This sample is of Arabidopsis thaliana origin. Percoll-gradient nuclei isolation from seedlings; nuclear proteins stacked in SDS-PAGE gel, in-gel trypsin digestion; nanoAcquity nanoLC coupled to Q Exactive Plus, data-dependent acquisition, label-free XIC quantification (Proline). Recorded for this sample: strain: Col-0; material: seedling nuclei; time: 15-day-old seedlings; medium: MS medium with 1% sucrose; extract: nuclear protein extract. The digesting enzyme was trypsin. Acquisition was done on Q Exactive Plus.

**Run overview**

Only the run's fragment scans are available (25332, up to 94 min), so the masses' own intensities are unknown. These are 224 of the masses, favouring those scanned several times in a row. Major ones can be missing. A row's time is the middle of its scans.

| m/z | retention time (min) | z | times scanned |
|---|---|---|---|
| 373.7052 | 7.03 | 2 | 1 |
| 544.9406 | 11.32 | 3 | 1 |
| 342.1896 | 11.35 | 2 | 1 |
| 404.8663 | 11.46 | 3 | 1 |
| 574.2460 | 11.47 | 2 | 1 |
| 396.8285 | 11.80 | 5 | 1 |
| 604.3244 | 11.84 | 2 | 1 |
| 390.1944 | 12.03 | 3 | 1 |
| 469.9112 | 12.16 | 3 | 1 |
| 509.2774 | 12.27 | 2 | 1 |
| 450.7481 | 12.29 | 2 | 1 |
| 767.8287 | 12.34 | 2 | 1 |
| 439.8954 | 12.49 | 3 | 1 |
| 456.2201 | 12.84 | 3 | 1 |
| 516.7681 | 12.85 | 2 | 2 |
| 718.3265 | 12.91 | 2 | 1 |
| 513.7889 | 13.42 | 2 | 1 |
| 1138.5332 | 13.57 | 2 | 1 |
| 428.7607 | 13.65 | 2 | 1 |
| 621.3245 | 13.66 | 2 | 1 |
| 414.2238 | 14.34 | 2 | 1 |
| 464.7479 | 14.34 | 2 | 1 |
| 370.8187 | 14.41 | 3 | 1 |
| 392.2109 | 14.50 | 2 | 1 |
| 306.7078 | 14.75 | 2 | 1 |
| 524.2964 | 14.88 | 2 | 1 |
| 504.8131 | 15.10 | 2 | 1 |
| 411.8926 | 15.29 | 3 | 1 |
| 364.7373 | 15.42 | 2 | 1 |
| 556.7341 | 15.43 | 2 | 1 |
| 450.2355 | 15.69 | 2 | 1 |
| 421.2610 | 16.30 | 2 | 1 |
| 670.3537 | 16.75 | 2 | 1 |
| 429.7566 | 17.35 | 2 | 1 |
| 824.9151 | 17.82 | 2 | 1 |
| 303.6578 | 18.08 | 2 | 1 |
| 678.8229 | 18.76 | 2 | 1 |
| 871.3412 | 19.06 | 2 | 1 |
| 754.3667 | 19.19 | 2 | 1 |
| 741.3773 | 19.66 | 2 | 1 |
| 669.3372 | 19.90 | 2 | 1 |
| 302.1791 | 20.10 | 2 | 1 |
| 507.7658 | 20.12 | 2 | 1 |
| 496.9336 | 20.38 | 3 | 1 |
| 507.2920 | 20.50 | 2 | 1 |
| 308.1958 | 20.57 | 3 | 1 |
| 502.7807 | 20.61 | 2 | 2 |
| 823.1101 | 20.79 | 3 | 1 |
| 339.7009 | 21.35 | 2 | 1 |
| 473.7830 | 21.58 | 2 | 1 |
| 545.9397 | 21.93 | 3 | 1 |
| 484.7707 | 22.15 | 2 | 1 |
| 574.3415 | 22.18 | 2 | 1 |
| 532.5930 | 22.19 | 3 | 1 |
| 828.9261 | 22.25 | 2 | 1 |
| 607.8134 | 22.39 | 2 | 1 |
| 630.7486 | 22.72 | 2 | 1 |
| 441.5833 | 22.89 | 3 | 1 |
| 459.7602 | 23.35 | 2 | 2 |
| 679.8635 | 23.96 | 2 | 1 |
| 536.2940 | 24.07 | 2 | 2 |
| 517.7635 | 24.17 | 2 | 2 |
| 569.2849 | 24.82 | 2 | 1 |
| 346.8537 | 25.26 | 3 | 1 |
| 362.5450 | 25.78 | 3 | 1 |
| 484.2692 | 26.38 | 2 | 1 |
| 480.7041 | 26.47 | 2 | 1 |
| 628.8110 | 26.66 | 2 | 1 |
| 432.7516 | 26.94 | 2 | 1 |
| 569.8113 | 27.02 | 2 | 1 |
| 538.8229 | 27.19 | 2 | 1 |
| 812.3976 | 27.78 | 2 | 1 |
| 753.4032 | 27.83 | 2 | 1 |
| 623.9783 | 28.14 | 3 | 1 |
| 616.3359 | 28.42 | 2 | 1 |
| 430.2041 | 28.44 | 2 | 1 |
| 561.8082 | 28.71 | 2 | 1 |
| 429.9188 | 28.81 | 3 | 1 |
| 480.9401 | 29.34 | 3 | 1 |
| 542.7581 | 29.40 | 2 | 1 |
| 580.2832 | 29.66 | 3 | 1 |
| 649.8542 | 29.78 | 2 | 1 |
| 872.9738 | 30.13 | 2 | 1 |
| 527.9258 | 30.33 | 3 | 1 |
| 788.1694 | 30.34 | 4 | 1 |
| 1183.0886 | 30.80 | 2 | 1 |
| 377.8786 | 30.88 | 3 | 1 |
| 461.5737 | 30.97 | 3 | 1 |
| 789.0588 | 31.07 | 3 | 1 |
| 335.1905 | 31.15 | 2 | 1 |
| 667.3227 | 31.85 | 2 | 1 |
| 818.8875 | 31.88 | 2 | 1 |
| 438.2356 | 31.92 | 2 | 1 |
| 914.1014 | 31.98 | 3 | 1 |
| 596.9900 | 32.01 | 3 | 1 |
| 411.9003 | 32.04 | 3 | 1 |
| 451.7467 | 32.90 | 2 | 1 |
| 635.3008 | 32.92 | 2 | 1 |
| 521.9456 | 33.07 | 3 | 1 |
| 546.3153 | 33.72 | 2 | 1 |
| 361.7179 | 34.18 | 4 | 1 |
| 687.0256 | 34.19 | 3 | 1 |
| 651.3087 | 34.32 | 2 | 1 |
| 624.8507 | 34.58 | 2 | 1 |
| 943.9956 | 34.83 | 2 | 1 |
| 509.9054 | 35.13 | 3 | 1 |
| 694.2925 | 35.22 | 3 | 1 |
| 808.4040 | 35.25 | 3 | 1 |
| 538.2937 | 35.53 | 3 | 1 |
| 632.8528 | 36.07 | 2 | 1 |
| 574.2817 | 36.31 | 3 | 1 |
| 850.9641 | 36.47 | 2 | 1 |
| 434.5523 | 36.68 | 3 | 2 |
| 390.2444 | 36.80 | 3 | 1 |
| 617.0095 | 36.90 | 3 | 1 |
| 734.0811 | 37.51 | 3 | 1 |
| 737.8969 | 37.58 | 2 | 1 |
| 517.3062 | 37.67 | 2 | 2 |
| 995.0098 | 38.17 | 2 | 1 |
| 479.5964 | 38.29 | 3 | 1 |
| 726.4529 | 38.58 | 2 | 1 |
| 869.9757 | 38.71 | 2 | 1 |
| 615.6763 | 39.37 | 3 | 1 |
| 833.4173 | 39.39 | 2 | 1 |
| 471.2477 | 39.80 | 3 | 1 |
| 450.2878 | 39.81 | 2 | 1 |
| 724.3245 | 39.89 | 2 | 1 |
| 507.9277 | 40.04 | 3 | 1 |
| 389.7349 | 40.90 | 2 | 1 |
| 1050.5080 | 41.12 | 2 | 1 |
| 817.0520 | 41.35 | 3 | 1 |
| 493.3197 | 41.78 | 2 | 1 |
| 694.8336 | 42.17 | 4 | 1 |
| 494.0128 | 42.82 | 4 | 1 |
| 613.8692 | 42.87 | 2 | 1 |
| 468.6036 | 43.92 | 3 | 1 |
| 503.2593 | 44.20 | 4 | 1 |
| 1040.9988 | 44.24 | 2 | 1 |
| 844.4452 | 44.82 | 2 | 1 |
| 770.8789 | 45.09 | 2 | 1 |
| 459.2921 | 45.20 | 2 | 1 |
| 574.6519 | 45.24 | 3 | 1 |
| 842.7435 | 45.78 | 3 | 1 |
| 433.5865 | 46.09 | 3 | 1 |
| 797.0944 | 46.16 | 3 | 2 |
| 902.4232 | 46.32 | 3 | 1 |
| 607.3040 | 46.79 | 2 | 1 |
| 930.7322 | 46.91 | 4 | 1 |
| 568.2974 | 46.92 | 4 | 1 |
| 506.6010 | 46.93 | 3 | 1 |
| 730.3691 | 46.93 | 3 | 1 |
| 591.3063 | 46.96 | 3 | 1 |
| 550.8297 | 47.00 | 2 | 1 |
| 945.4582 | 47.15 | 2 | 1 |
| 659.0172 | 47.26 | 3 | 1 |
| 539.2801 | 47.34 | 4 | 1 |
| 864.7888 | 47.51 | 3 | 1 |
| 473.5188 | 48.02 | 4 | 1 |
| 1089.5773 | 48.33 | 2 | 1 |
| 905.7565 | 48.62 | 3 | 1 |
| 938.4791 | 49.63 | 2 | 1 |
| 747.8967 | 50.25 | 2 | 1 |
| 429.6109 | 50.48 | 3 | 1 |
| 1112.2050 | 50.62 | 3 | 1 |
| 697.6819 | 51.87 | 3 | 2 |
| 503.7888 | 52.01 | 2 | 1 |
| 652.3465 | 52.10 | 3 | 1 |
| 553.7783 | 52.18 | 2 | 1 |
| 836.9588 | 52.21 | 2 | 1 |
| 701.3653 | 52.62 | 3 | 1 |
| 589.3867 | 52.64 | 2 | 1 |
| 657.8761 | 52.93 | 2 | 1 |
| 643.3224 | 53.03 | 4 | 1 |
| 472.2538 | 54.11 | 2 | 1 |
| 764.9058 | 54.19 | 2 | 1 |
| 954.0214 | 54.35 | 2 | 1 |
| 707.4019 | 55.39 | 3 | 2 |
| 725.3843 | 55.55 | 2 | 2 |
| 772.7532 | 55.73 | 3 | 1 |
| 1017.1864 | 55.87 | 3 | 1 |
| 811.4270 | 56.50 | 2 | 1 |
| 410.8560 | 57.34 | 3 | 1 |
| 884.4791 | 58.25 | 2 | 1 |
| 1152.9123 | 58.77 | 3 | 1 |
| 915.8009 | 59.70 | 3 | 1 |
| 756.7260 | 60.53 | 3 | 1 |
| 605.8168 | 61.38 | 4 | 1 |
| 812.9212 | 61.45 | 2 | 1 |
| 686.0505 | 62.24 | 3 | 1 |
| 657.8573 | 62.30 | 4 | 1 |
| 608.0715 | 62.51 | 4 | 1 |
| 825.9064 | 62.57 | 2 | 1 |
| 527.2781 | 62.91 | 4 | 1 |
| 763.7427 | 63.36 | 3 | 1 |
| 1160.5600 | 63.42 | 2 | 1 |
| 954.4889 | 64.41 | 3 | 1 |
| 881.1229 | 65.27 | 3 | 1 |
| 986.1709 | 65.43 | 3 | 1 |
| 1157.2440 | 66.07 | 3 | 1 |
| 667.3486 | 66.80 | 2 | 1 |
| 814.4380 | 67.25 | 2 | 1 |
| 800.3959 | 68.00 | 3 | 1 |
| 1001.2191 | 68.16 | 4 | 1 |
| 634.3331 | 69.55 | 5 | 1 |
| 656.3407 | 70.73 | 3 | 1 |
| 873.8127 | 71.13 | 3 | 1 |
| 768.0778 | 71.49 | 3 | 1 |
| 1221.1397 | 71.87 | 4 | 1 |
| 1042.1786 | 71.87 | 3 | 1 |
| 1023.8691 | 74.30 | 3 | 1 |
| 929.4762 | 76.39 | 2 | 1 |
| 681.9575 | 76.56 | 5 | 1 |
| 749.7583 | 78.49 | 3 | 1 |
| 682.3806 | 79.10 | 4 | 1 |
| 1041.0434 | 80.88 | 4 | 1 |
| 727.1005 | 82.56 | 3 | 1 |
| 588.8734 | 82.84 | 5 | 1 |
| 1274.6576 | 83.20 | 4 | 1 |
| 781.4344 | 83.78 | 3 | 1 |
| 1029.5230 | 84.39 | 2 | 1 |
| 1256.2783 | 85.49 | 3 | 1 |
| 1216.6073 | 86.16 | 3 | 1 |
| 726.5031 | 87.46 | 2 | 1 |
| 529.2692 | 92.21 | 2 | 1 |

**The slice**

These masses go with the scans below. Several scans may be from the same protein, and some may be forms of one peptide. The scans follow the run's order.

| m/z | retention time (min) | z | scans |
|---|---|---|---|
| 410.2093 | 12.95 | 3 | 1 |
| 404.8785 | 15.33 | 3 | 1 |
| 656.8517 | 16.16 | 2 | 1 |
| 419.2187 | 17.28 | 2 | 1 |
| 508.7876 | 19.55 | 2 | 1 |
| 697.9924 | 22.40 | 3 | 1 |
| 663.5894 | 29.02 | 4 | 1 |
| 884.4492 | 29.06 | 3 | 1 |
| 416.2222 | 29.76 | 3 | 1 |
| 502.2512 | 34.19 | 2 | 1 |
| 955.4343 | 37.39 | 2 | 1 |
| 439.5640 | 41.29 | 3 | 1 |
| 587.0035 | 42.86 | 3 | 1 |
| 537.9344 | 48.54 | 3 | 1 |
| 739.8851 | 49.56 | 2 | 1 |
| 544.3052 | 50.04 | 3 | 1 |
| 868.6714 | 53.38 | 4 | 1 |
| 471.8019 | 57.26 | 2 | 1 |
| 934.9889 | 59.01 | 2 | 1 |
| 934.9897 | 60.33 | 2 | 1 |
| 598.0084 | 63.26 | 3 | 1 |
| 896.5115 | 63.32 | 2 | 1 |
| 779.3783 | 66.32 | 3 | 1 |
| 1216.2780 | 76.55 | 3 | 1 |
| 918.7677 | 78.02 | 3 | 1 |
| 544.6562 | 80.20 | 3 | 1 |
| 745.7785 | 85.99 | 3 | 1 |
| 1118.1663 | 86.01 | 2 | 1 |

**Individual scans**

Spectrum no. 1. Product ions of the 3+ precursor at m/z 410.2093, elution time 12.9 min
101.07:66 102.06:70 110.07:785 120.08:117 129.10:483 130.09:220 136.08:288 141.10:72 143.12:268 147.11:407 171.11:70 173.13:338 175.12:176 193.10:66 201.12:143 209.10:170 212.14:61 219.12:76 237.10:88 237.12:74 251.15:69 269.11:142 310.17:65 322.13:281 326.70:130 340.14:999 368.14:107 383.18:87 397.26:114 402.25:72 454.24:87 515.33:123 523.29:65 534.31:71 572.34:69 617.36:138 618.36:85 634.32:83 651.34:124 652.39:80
Marked peaks:
110.07 Imm-H
129.10 y1-H2O
147.11 y1
136.08 Imm-Y
130.09 y1-NH3
397.26 y3
454.24 y7-H2O^2
534.31 y4
102.06 Imm-E
First choice: M(ox)GVEVYHHLK (prob. 90%)
From: Bifunctional enolase 2/transcriptional activator (ENO2, P25696)

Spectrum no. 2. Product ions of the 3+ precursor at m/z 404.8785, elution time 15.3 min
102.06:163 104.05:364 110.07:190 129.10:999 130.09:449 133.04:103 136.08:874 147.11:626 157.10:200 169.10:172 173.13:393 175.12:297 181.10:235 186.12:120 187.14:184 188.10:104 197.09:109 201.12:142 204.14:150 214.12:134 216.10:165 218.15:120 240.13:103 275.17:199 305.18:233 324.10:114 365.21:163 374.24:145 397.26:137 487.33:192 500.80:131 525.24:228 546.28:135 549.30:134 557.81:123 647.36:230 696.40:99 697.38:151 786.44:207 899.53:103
Marked peaks:
129.10 y1-H2O
136.08 Imm-Y
147.11 y1
130.09 y1-NH3
104.05 Imm-M
110.07 Imm-H
102.06 Imm-E
697.38 y5
397.26 y3
First choice: MGVEVYHHLK (prob. 90%)
From: Bifunctional enolase 2/transcriptional activator (ENO2, P25696)

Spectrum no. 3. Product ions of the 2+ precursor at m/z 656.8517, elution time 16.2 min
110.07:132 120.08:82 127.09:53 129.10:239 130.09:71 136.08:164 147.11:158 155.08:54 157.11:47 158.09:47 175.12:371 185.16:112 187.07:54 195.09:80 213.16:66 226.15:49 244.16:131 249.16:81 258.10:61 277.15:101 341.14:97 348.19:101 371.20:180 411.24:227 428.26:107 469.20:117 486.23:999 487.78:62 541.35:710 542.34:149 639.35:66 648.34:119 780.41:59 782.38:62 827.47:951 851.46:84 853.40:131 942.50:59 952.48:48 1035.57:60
Marked peaks:
486.23 b4
827.47 y8
175.12 y1
371.20 b3
648.34 prec-NH3^2
469.20 b4-NH3
942.50 y9
155.08 internal PG
127.09 internal PG-CO
157.11 y1-H2O
158.09 y1-NH3
First choice: RVDDPGVSQLAR (prob. 90%)
From: Heavy metal-associated isoprenylated plant protein 26 (HIPP26, Q9SZN7)

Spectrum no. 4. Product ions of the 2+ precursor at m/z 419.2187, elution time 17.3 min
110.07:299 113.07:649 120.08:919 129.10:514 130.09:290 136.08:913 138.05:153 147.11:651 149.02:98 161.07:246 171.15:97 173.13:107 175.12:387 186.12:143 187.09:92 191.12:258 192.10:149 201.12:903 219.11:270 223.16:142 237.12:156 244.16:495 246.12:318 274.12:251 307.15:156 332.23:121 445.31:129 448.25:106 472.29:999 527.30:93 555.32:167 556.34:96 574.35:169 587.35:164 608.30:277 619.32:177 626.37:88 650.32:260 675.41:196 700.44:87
Marked peaks:
472.29 y4
120.08 Imm-F
175.12 y1
219.11 b2
191.12 a2
619.32 y5
First choice: FAM(ox)PLSR (prob. 99%)
From: ATP-dependent Clp protease proteolytic subunit-related protein 2, chloroplastic (CLPR2, Q9XJ36)

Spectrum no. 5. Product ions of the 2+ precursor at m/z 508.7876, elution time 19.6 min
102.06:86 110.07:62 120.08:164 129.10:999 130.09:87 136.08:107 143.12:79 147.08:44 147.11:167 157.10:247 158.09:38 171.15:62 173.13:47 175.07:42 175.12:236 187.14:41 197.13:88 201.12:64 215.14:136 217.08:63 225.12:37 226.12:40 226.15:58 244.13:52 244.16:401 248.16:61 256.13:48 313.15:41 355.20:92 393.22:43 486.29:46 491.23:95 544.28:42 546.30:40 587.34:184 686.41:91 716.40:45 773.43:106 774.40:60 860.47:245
Marked peaks:
129.10 a2
244.16 y2
157.10 b2
860.47 y8
587.34 y5
147.11 y1
215.14 internal TL
773.43 y7
355.20 y3-H2O
686.41 y6
197.13 internal TL-H2O
130.09 y1-NH3
102.06 Imm-E
201.12 internal VT
226.15 y2-H2O
244.13 b3
173.13 internal VT-CO
486.29 y4
147.08 internal SS-CO
175.07 internal SS
187.14 internal TL-CO
313.15 b4-H2O
226.12 b3-H2O
First choice: GVSSVTLEPK (prob. 99%)
From: Heavy metal-associated isoprenylated plant protein 26 (HIPP26, Q9SZN7)

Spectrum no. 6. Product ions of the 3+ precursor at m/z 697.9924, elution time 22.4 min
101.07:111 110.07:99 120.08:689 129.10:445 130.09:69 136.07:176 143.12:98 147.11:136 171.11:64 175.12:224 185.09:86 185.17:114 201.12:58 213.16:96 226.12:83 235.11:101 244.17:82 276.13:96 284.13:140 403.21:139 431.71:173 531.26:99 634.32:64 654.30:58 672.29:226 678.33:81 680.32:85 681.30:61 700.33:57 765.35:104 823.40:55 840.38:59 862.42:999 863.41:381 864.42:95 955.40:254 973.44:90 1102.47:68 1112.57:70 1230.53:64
Marked peaks:
862.42 y9
120.08 Imm-F
955.40 b11
672.29 b8
175.12 y1
431.71 y9^2
403.21 y5
101.07 Imm-Q
765.35 y8
235.11 b5-H2O^2
531.26 y6
276.13 internal FQ
973.44 y10-NH3
185.09 internal PS
226.12 internal QP
678.33 y7
1102.47 b12
1230.53 b13
840.38 b10
First choice: GGDEKGGAPADFQPSFQGGGGR (prob. 90%)
From: Small ribosomal subunit protein eS10z (RPS10A, Q9SW09)

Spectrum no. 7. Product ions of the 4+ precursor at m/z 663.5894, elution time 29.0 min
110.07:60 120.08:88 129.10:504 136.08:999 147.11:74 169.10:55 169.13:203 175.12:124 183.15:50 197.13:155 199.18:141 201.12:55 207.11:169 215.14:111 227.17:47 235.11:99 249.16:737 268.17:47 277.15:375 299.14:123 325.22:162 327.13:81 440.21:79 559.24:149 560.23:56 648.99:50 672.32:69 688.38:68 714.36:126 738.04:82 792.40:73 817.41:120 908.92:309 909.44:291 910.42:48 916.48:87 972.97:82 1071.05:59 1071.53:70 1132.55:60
Marked peaks:
136.08 Imm-Y
249.16 a2
277.15 b2
908.92 y15^2
909.44 b16-NH3^2
169.13 internal PV-CO
207.11 internal YA-CO
325.22 internal PVK
197.13 internal PV
714.36 y18^3
175.12 y1
817.41 y6
235.11 internal YA
916.48 y7
972.97 y16^2
738.04 y19^3
327.13 internal YY
440.21 b3
792.40 y20^3
688.38 y5
1132.55 y9
1071.05 y18^2
169.10 internal AP
648.99 y16^3
268.17 internal APV
First choice: IYYAPVKPLEEDTSEVEQQKER (prob. 90%)
From: Pinin/SDK/MemA protein domain-containing protein (At1g15200, A0A654E9Y9)

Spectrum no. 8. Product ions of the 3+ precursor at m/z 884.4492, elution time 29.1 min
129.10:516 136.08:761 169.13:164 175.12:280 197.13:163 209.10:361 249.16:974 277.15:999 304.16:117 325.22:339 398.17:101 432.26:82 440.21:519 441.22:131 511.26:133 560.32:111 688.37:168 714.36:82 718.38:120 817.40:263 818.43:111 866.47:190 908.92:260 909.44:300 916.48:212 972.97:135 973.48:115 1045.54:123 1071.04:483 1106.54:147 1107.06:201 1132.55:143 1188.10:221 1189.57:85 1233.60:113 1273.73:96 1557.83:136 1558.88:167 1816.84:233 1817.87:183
The same neutral mass as scan 7, at another charge and at about the same time. Recurring here: scan 7's y1, y5, y6, y7, y9, y15^2, y16^2 and y18^2.
Marked peaks:
277.15 b2
249.16 a2
136.08 Imm-Y
440.21 b3
1071.04 y18^2
325.22 internal PVK
909.44 b16-NH3^2
175.12 y1
817.40 y6
908.92 y15^2
1816.84 y15
1188.10 y20^2
916.48 y7
1817.87 b16-NH3
688.37 y5
169.13 internal PV-CO
197.13 internal PV
1106.54 y19^2
1132.55 y9
972.97 y16^2
511.26 b4
1045.54 y8
304.16 y2
973.48 b17-H2O^2
1233.60 y10
560.32 y4
818.43 b7-NH3
398.17 internal YYA
432.26 y3
First choice: IYYAPVKPLEEDTSEVEQQKER (prob. 99%)
From: Pinin/SDK/MemA protein domain-containing protein (At1g15200, A0A654E9Y9)

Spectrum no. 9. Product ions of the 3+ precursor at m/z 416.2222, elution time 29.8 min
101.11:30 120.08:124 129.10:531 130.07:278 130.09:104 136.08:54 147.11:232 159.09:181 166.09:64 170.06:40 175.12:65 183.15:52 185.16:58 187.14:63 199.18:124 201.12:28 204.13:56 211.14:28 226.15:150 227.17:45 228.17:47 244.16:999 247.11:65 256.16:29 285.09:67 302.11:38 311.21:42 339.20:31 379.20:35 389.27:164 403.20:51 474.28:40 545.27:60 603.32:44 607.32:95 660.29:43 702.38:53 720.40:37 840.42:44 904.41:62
Marked peaks:
244.16 y2
129.10 y1-H2O
147.11 y1
159.09 Imm-W
226.15 y2-H2O
130.09 y1-NH3
247.11 internal VM(ox)
545.27 y4
702.38 b6
228.17 b2
660.29 y5
474.28 b4
302.11 internal DW
101.11 Imm-K
211.14 b2-NH3
First choice: VKVM(ox)LDWDPK (prob. 99%)
From: Small ribosomal subunit protein uS3y (RPS3B, Q9M339)

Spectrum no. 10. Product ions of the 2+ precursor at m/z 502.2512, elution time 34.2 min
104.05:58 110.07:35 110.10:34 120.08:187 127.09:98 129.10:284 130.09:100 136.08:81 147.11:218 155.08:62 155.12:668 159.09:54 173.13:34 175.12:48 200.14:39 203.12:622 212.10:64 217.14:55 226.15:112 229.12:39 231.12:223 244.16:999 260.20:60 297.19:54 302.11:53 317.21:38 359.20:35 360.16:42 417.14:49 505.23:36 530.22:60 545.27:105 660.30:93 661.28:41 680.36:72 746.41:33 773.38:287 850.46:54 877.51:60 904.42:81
Compared with scan 9, this peptide measures about 243.16 Da lighter. Shared peaks include that scan's y1, y2, y4 and y5. Moved by the same mass: that scan's b4 to 231.12 (b2 here).
Marked peaks:
244.16 y2
203.12 a2
773.38 y6
129.10 y1-H2O
231.12 b2
147.11 y1
226.15 y2-H2O
545.27 y4
130.09 y1-NH3
660.30 y5
904.42 y7
530.22 internal LDWD
104.05 Imm-M
159.09 Imm-W
302.11 internal DW
417.14 internal DWD
360.16 internal MLD
229.12 internal LD
First choice: VMLDWDPK (prob. 99%)
From: Small ribosomal subunit protein uS3y (RPS3B, Q9M339)
Probable co-eluting peptide: GPGLFTDIGK, charge 2, m/z 502.78; its peaks: b2 155.08, b3 212.10, y3 317.21, y6 680.36, y8 850.46

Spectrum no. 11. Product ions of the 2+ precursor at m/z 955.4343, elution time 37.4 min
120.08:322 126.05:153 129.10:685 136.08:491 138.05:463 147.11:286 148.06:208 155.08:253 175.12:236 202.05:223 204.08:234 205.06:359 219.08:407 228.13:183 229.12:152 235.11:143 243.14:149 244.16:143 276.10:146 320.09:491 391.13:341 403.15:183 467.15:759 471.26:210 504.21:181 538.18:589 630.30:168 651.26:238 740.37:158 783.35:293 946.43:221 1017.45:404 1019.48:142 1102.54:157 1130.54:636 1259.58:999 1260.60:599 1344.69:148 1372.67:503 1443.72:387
Marked peaks:
1259.58 b11
467.15 y4
1130.54 b10
538.18 y5
1372.67 b12
136.08 Imm-Y
320.09 internal M(ox)GD
219.08 internal AM(ox)
1017.45 b9
1443.72 b13
205.06 internal M(ox)G
783.35 b7
155.08 b2
651.26 y6
946.43 b8
148.06 y1
630.30 b11^2
1102.54 a10
276.10 internal AM(ox)G
First choice: GPIERDDYALELAM(ox)GDE (prob. 99%)
From: Ferredoxin C 2, chloroplastic (FDC2, Q9C7Y4)

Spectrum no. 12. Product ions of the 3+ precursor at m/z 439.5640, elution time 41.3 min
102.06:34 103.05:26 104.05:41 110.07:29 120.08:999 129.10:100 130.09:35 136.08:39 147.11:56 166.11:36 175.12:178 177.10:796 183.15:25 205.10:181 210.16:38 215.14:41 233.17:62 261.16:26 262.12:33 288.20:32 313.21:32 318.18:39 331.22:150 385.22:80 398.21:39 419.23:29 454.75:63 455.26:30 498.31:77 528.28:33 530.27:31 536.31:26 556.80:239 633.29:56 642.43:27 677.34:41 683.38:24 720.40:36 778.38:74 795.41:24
Marked peaks:
120.08 Imm-F
177.10 a2
556.80 y9^2
205.10 b2
175.12 y1
331.22 y2
778.38 y6-NH3
454.75 y7^2
233.17 internal FI-CO
215.14 internal IT
677.34 y5-NH3
398.21 y6^2
166.11 y2^2
262.12 b3
528.28 y8^2
313.21 y2-H2O
530.27 y4-NH3
419.23 internal GFIT
261.16 internal FI
795.41 y6
First choice: GFGFITFTDRR (prob. 99%)
From: Glycine-rich RNA-binding protein RZ1B (RZ1B, O22703)

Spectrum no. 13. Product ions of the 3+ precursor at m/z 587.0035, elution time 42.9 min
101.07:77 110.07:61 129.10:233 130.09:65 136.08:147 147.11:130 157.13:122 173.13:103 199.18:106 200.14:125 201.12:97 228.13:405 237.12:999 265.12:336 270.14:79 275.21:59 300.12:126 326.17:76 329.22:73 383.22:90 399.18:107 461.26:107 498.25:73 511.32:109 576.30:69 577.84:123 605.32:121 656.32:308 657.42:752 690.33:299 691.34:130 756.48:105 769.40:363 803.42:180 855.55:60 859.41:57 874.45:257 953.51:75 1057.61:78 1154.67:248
Marked peaks:
237.12 a2
657.42 y6
228.13 internal LN
265.12 b2
1154.67 y11
129.10 y1-H2O
136.08 Imm-Y
147.11 y1
300.12 internal PSD
200.14 internal LN-CO
577.84 y11^2
605.32 b5
511.32 internal PATLK
399.18 internal PSDV
756.48 y7
383.22 internal PATL
270.14 internal PAT
1057.61 y10
329.22 y6^2
498.25 internal PSDVV
130.09 y1-NH3
855.55 y8
275.21 y2
First choice: TYLNLPSDVVPATLKK (prob. 99%)
From: Small ribosomal subunit protein eS10z (RPS10A, Q9SW09) (or a close relative)
Probable co-eluting peptide: KDSPLDIIAINDTGGVK, charge 3, m/z 585.99; its peaks: y5 461.26, b6 656.32, b7 769.40, y8 803.42, y9 874.45

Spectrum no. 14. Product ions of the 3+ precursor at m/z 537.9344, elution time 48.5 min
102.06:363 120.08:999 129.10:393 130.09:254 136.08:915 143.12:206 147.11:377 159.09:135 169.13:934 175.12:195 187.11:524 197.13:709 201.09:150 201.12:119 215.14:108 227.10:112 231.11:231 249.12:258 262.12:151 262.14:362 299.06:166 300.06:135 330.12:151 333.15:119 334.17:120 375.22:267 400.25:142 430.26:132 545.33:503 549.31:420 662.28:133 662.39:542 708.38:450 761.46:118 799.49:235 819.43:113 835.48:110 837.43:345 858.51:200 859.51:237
Marked peaks:
120.08 Imm-F
136.08 Imm-Y
545.33 y5
708.38 y6
129.10 y1-H2O
147.11 y1
102.06 Imm-E
262.14 y2
837.43 y7
375.22 y3
130.09 y1-NH3
262.12 b2
201.09 internal AE
662.28 b6
334.17 internal YGL
333.15 b3
819.43 y7-H2O
First choice: FNAEEAIEYGLIDK (prob. 99%)
From: ATP-dependent Clp protease proteolytic subunit-related protein 2, chloroplastic (CLPR2, Q9XJ36)

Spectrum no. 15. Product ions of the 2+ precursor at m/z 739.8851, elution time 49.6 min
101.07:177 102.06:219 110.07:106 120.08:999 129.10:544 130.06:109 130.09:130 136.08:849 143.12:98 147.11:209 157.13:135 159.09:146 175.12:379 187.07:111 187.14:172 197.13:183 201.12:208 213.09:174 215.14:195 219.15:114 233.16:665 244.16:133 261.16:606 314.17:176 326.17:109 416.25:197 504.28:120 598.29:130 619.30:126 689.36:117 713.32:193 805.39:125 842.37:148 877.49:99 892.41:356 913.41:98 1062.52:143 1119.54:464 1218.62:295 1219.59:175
Marked peaks:
120.08 Imm-F
233.16 a2
261.16 b2
1119.54 y10
175.12 y1
892.41 y7
1218.62 y11
102.06 Imm-E
201.12 internal LS
159.09 Imm-W
1062.52 y9
619.30 y5
805.39 y6
504.28 y4
First choice: IFVGGLSWDVTER (prob. 99%)
From: Glycine-rich RNA-binding protein RZ1B (RZ1B, O22703)

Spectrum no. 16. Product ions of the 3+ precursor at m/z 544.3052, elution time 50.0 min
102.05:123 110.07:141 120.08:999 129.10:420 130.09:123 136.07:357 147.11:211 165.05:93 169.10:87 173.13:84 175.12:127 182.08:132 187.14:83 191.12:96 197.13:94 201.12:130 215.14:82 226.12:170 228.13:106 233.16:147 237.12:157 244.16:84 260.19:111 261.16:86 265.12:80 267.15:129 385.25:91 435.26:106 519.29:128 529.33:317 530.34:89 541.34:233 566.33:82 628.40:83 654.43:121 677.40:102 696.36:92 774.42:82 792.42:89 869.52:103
Compared with scan 13, the neutral mass is about 128.09 Da lighter. Shared peaks include that scan's b2 and y1. Shifted by that mass: scan 13's y6 to 529.33 (y5 here), y7 to 628.40 (y6 here).
Marked peaks:
129.10 y1-H2O
136.07 Imm-Y
529.33 y5
147.11 y1
237.12 a2
130.09 y1-NH3
260.19 y2
628.40 y6
265.12 b2
First choice: TYLNLPSDVVPATLK (prob. 90%)
From: Small ribosomal subunit protein eS10z (RPS10A, Q9SW09) (or a close relative)

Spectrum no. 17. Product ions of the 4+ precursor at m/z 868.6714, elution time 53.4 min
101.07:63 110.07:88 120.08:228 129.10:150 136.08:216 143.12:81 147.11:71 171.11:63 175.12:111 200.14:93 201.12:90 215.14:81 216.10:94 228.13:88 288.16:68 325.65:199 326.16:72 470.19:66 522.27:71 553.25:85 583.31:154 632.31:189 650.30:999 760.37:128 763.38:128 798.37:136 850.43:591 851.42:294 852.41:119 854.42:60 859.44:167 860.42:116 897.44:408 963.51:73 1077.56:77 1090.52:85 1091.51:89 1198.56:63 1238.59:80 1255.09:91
Marked peaks:
650.30 y5
850.43 y7
897.44 b8
120.08 Imm-F
136.08 Imm-Y
325.65 y5^2
129.10 a2
798.37 b7
763.38 y6
175.12 y1
216.10 internal SQ
200.14 internal NI-CO
1255.09 b22^2
201.12 internal IS
228.13 internal NI
110.07 Imm-H
1090.52 b19^2
553.25 y4
1077.56 y9
963.51 y8
326.16 b6-H2O^2
522.27 b5
470.19 internal PEDQ
101.07 Imm-Q
854.42 y29^4
First choice: GVVHEFEVPEDQYILHSAESQNISLPFAC(cam)R (prob. 90%)
From: Ferredoxin C 2, chloroplastic (FDC2, Q9C7Y4)

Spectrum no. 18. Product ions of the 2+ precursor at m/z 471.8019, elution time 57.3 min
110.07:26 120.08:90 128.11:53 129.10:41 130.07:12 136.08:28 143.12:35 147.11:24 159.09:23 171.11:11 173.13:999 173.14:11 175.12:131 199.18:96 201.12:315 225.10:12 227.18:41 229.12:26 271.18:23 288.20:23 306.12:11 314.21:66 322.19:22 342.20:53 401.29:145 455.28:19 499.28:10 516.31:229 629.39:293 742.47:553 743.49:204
Marked peaks:
173.13 a2
742.47 y6
201.12 b2
629.39 y5
516.31 y4
401.29 y3
175.12 y1
199.18 internal IL-CO
314.21 b3
342.20 internal LLD
227.18 internal IL
229.12 internal LD
271.18 y2-NH3
288.20 y2
455.28 internal ILLD
First choice: SILLDLLR (prob. 99%)
From: AT5g47090/K14A3_4 (At5g47090, Q9LTB9)

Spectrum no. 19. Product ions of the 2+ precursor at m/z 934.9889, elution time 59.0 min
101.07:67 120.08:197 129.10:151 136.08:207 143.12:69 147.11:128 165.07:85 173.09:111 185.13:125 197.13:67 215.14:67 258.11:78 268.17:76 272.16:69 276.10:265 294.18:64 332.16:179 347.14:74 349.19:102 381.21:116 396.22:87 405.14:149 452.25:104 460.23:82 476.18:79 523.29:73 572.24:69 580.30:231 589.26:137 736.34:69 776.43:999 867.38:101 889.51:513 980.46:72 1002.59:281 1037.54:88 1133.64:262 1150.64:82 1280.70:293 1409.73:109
Marked peaks:
776.43 y8
889.51 y9
1280.70 y12
1002.59 y10
276.10 internal M(ox)Q
1133.64 y11
580.30 y6
120.08 Imm-F
332.16 b3
129.10 y1-H2O
405.14 internal M(ox)QE
589.26 b5
147.11 y1
185.13 b2
381.21 y3
1409.73 y13
452.25 y4
867.38 b7
396.22 b4-CH4SO
460.23 b4
476.18 internal AM(ox)QE
258.11 internal QE
268.17 b3-CH4SO
347.14 internal AM(ox)Q
523.29 y5
980.46 b8
736.34 b6
572.24 b5-NH3
101.07 Imm-Q
197.13 internal PV
294.18 y2
First choice: LAM(ox)QEFMILPVGAASFK (prob. 99%)
From: Bifunctional enolase 2/transcriptional activator (ENO2, P25696)

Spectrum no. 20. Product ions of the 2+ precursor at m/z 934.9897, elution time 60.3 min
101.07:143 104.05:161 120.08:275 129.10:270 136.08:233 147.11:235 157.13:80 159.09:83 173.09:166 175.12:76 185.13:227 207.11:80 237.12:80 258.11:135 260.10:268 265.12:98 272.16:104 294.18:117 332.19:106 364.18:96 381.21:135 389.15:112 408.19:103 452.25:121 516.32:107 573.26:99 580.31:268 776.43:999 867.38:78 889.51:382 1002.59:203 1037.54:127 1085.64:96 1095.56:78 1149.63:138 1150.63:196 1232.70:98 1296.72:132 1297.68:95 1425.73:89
The same precursor as scan 19. A modification may sit on another residue here, which would move the fragments between the two sites. Recurring here: scan 19's y1, y2, y3, y4, y6, y8, y9 and y10.
Marked peaks:
776.43 y8
889.51 y9
120.08 Imm-F
129.10 y1-H2O
580.31 y6
260.10 internal MQ
147.11 y1
185.13 b2
1002.59 y10
1150.63 y11+i
104.05 Imm-M
101.07 Imm-Q
1149.63 y11
258.11 internal QE
381.21 y3
1296.72 y12
452.25 y4
294.18 y2
389.15 internal MQE
408.19 internal FM(ox)I
573.26 b5
1232.70 y12-CH4SO
1085.64 y11-CH4SO
364.18 y3-NH3
1425.73 y13
157.13 a2
867.38 b7
First choice: LAMQEFM(ox)ILPVGAASFK (prob. 99%)
From: Bifunctional enolase 2/transcriptional activator (ENO2, P25696)

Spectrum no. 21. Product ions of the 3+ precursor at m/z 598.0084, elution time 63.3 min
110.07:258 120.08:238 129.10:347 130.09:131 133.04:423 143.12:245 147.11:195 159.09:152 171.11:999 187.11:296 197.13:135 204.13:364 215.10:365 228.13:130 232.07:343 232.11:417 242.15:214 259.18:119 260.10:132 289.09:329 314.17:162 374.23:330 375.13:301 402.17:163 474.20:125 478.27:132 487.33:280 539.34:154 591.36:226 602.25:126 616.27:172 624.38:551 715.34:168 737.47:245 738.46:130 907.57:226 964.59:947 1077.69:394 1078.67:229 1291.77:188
Marked peaks:
171.11 b2
964.59 y10
624.38 y6
133.04 Imm-C(cam)
232.11 internal C(cam)V-CO
1077.69 y11
215.10 internal VD
204.13 y2
129.10 y1-H2O
232.07 internal AC(cam)
374.23 y4
289.09 internal GAC(cam)
375.13 internal C(cam)VD
187.11 y2-NH3
487.33 y5
110.07 Imm-H
143.12 a2
737.47 y7
907.57 y9
242.15 b3
147.11 y1
1291.77 y13
616.27 b6
715.34 b7
402.17 b4
539.34 y11^2
260.10 internal C(cam)V
130.09 y1-NH3
228.13 internal LGG
474.20 internal C(cam)VDV
First choice: LGAC(cam)VDVLGGLIHIGLGK (prob. 99%)
From: Cell wall-plasma membrane linker protein (CWLP, A0A1I9LSA3)

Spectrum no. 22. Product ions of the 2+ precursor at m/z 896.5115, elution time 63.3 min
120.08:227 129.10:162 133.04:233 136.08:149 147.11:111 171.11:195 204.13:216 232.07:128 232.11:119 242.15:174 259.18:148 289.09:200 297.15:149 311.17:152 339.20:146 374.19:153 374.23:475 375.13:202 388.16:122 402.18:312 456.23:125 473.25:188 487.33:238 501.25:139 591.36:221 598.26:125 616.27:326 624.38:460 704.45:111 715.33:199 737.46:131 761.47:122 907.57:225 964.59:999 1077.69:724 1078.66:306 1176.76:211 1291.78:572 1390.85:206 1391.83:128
Same neutral mass as scan 21, in a different charge state and at about the same time. The peaks in common include that scan's y4, y5, y6, y7, y9, y10, y11 and y13.
Marked peaks:
964.59 y10
1077.69 y11
1291.78 y13
374.23 y4
624.38 y6
616.27 b6
402.18 b4
487.33 y5
133.04 Imm-C(cam)
907.57 y9
204.13 y2
1176.76 y12
1390.85 y14
289.09 internal GAC(cam)
715.33 b7
171.11 b2
242.15 b3
129.10 y1-H2O
374.19 a4
501.25 b5
737.46 y7
232.07 internal AC(cam)
598.26 b6-H2O
388.16 internal GAC(cam)V
147.11 y1
First choice: LGAC(cam)VDVLGGLIHIGLGK (prob. 99%)
From: Cell wall-plasma membrane linker protein (CWLP, A0A1I9LSA3)

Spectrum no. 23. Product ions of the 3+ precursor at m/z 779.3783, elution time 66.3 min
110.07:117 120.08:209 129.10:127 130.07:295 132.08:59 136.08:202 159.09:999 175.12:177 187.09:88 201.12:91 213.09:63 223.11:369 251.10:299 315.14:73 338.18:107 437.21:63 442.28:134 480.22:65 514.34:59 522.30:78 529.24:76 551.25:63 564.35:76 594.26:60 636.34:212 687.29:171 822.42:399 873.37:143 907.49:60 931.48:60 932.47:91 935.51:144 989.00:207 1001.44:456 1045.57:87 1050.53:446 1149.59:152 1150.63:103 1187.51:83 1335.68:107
Marked peaks:
159.09 Imm-W
1001.44 b8
1050.53 y8
822.42 y6
636.34 y5
136.08 Imm-Y
175.12 y1
687.29 b6
1149.59 y9
935.51 y7
873.37 b7
338.18 y2
1335.68 y10
1187.51 b9
522.30 y4
529.24 b4
315.14 internal WQ
594.26 b9^2
First choice: NREEGTWQWVDIWNALYR (prob. 99%)
From: ATP-dependent Clp protease proteolytic subunit-related protein 2, chloroplastic (CLPR2, Q9XJ36)

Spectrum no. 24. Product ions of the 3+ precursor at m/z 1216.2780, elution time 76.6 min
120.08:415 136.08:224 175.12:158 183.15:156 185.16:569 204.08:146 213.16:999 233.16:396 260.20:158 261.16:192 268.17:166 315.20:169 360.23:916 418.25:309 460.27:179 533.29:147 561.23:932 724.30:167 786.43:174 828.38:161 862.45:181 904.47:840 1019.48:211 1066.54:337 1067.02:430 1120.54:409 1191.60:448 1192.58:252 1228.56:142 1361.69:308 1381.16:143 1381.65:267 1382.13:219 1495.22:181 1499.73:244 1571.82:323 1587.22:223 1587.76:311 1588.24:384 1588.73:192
Marked peaks:
213.16 b2
360.23 b3
185.16 a2
120.08 Imm-F
1587.76 y27^2
418.25 y3
1381.65 y23^2
136.08 Imm-Y
1495.22 y25^2
862.45 y7
175.12 y1
533.29 y4
First choice: VIFIGQNIDEEFSN(deam)QILATM(ox)LYLDTLDDSRR (prob. 35%); alternatively VIFIGQN(deam)IDEEFSNQILATM(ox)LYLDTLDDSRR (prob. 25%); alternatively VIFIGQNIDEEFSNQILATM(ox)LYLDTLDDSRR picked at isotope +1 (prob. 20%); alternatively VIFIGQNIDEEFSNQ(deam)ILATM(ox)LYLDTLDDSRR (prob. 10%)
The 1 Da shift has two readings: isotope or deamidation.
From: ATP-dependent Clp protease proteolytic subunit-related protein 2, chloroplastic (CLPR2, Q9XJ36)

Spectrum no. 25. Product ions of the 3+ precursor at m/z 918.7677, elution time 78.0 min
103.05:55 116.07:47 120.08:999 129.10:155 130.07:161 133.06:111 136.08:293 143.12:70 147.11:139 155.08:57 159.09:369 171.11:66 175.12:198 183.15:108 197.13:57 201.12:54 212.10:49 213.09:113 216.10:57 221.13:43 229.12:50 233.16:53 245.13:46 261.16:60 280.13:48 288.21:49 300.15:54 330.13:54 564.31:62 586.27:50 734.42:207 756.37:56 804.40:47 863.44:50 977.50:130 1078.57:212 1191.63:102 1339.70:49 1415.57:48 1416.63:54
Marked peaks:
120.08 Imm-F
159.09 Imm-W
136.08 Imm-Y
1078.57 y9
734.42 y6
175.12 y1
977.50 y8
213.09 b2-H2O
1191.63 y10
143.12 internal GI-CO
171.11 internal GI
564.31 y4
261.16 internal FL
216.10 internal TN
300.15 internal EGI
233.16 internal FL-CO
288.21 y2
1415.57 b10
First choice: ETFAWMHYYWFLTNEGIEFLR picked at isotope +1 (prob. 90%)
From: Small ribosomal subunit protein eS10z (RPS10A, Q9SW09) (or a close relative)

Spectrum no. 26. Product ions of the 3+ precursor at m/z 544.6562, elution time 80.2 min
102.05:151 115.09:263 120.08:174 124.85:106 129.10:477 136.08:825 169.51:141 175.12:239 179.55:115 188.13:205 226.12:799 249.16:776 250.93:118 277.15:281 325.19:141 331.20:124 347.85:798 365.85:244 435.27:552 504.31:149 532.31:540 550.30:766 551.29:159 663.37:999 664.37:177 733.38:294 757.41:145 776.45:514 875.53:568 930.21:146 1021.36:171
Marked peaks:
663.37 y5
136.08 Imm-Y
226.12 internal PQ
249.16 a2
550.30 y4
875.53 y7
435.27 y3
532.31 b5
776.45 y6
277.15 b2
175.12 y1
120.08 Imm-F
757.41 b7
325.19 internal VPQ
First choice: YLVGVPQVLLDFIR (prob. 99%)
From: Retinal-binding protein (TOPTELOMERE.1, F4K7W6)

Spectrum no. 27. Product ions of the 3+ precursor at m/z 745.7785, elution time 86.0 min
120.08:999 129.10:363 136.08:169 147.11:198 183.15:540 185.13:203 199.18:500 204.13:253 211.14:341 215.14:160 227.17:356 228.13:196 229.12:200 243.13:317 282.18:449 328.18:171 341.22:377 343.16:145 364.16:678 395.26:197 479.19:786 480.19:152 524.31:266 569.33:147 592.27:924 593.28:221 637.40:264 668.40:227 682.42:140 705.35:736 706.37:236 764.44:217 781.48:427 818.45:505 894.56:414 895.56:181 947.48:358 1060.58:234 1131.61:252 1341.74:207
Marked peaks:
592.27 y5
479.19 y4
705.35 y6
364.16 y3
183.15 internal LP-CO
818.45 y7
199.18 a2
282.18 internal PIA
781.48 b7
894.56 b8
341.22 b3
129.10 y1-H2O
947.48 y8
227.17 b2
211.14 internal LP
243.13 internal LE
524.31 internal PIALE
637.40 internal PIALEL
204.13 y2
1131.61 y10
1060.58 y9
764.44 b7-NH3
1341.74 y12
185.13 internal IA
229.12 internal ID
147.11 y1
395.26 internal LPIA
228.13 internal LN
215.14 internal LE-CO
569.33 b5
343.16 internal NID
682.42 b6
First choice: LLNIDLVLPIALELLLDC(cam)GK (prob. 99%)
From: Cell wall-plasma membrane linker protein (CWLP, A0A1I9LSA3)

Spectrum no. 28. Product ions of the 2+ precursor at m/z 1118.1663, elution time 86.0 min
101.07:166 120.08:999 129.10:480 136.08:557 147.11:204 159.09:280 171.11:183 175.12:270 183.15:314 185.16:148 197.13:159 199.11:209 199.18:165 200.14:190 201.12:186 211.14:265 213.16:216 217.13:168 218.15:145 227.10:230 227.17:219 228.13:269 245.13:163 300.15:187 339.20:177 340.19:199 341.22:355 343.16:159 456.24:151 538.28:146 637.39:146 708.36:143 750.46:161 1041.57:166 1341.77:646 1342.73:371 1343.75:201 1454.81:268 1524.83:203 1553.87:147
Same neutral mass as scan 27, at another charge and at about the same time. The peaks in common include scan 27's b2, b3, y1 and y12.
Marked peaks:
1341.77 y12
129.10 y1-H2O
341.22 b3
1454.81 y13
227.17 b2
147.11 y1
199.18 a2
343.16 internal NID
456.24 internal LNID
1553.87 y14
First choice: LLNIDLVLPIALELLLDC(cam)GK (prob. 90%)
From: Cell wall-plasma membrane linker protein (CWLP, A0A1I9LSA3)

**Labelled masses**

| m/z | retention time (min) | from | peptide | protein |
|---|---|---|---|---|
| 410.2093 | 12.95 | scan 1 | M(ox)GVEVYHHLK | ENO2 |
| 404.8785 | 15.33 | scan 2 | MGVEVYHHLK | ENO2 |
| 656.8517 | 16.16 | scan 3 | RVDDPGVSQLAR | HIPP26 |
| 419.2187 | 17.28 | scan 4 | FAM(ox)PLSR | CLPR2 |
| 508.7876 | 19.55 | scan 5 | GVSSVTLEPK | HIPP26 |
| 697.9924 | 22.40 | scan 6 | GGDEKGGAPADFQPSFQGGGGR | RPS10A |
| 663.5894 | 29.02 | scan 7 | IYYAPVKPLEEDTSEVEQQKER | Pinin/SDK/MemA protein domain-containing protein (A0A654E9Y9) |
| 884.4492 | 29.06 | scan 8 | IYYAPVKPLEEDTSEVEQQKER | Pinin/SDK/MemA protein domain-containing protein (A0A654E9Y9) |
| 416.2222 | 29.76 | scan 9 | VKVM(ox)LDWDPK | RPS3B |
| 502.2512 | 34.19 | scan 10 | VMLDWDPK | RPS3B |
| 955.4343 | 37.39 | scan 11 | GPIERDDYALELAM(ox)GDE | FDC2 |
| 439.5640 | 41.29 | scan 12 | GFGFITFTDRR | RZ1B |
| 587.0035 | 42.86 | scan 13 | TYLNLPSDVVPATLKK | RPS10A (or a close relative) |
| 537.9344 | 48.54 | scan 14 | FNAEEAIEYGLIDK | CLPR2 |
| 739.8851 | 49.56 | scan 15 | IFVGGLSWDVTER | RZ1B |
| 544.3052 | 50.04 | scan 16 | TYLNLPSDVVPATLK | RPS10A (or a close relative) |
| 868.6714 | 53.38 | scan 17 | GVVHEFEVPEDQYILHSAESQNISLPFAC(cam)R | FDC2 |
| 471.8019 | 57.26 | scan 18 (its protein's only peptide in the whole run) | SILLDLLR | AT5g47090/K14A3_4 (Q9LTB9) (rests on one peptide) |
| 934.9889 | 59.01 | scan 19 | LAM(ox)QEFMILPVGAASFK | ENO2 |
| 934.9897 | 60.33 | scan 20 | LAMQEFM(ox)ILPVGAASFK | ENO2 |
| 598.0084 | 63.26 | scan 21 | LGAC(cam)VDVLGGLIHIGLGK | CWLP |
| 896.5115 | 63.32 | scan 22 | LGAC(cam)VDVLGGLIHIGLGK | CWLP |
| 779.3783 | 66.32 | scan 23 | NREEGTWQWVDIWNALYR | CLPR2 |
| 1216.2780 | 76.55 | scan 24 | VIFIGQNIDEEFSN(deam)QILATM(ox)LYLDTLDDSRR (uncertain) | CLPR2 |
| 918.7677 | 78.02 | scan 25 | ETFAWMHYYWFLTNEGIEFLR picked at isotope +1 | RPS10A (or a close relative) |
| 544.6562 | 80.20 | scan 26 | YLVGVPQVLLDFIR | TOPTELOMERE.1 |
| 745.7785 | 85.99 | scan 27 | LLNIDLVLPIALELLLDC(cam)GK | CWLP |
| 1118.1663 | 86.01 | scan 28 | LLNIDLVLPIALELLLDC(cam)GK | CWLP |

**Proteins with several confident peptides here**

- Scans 1, 2, 19 and 20: 2 peptides of Bifunctional enolase 2/transcriptional activator (ENO2, P25696). These scans cover residues 168-184 and 189-198 of its 444 residues.
- Scans 3 and 5: 2 peptides of Heavy metal-associated isoprenylated plant protein 26 (HIPP26, Q9SZN7). These scans cover residues 52-61 and 119-130 of its 153 residues.
- Scans 4, 14, 23 and 24: 4 peptides of ATP-dependent Clp protease proteolytic subunit-related protein 2, chloroplastic (CLPR2, Q9XJ36). These scans cover residues 79-96, 99-129, 183-189 and 245-258 of its 279 residues.
- Scans 6, 13, 16 and 25: 4 peptides of Small ribosomal subunit protein eS10z (RPS10A, Q9SW09). These scans cover residues 57-93 and 135-156 of its 177 residues. 3 of the peptides could also come from a close relative.
- Scans 9 and 10: 2 peptides of Small ribosomal subunit protein uS3y (RPS3B, Q9M339). These scans cover residues 186-195 of its 249 residues.
- Scans 11 and 17: 2 peptides of Ferredoxin C 2, chloroplastic (FDC2, Q9C7Y4). These scans cover residues 69-98 and 165-181 of its 181 residues.
- Scans 12 and 15: 2 peptides of Glycine-rich RNA-binding protein RZ1B (RZ1B, O22703). These scans cover residues 14-26 and 54-64 of its 292 residues.
- Scans 21, 22, 27 and 28: 2 peptides of Cell wall-plasma membrane linker protein (CWLP, A0A1I9LSA3). These scans cover residues 274-291 and 322-341 of its 351 residues.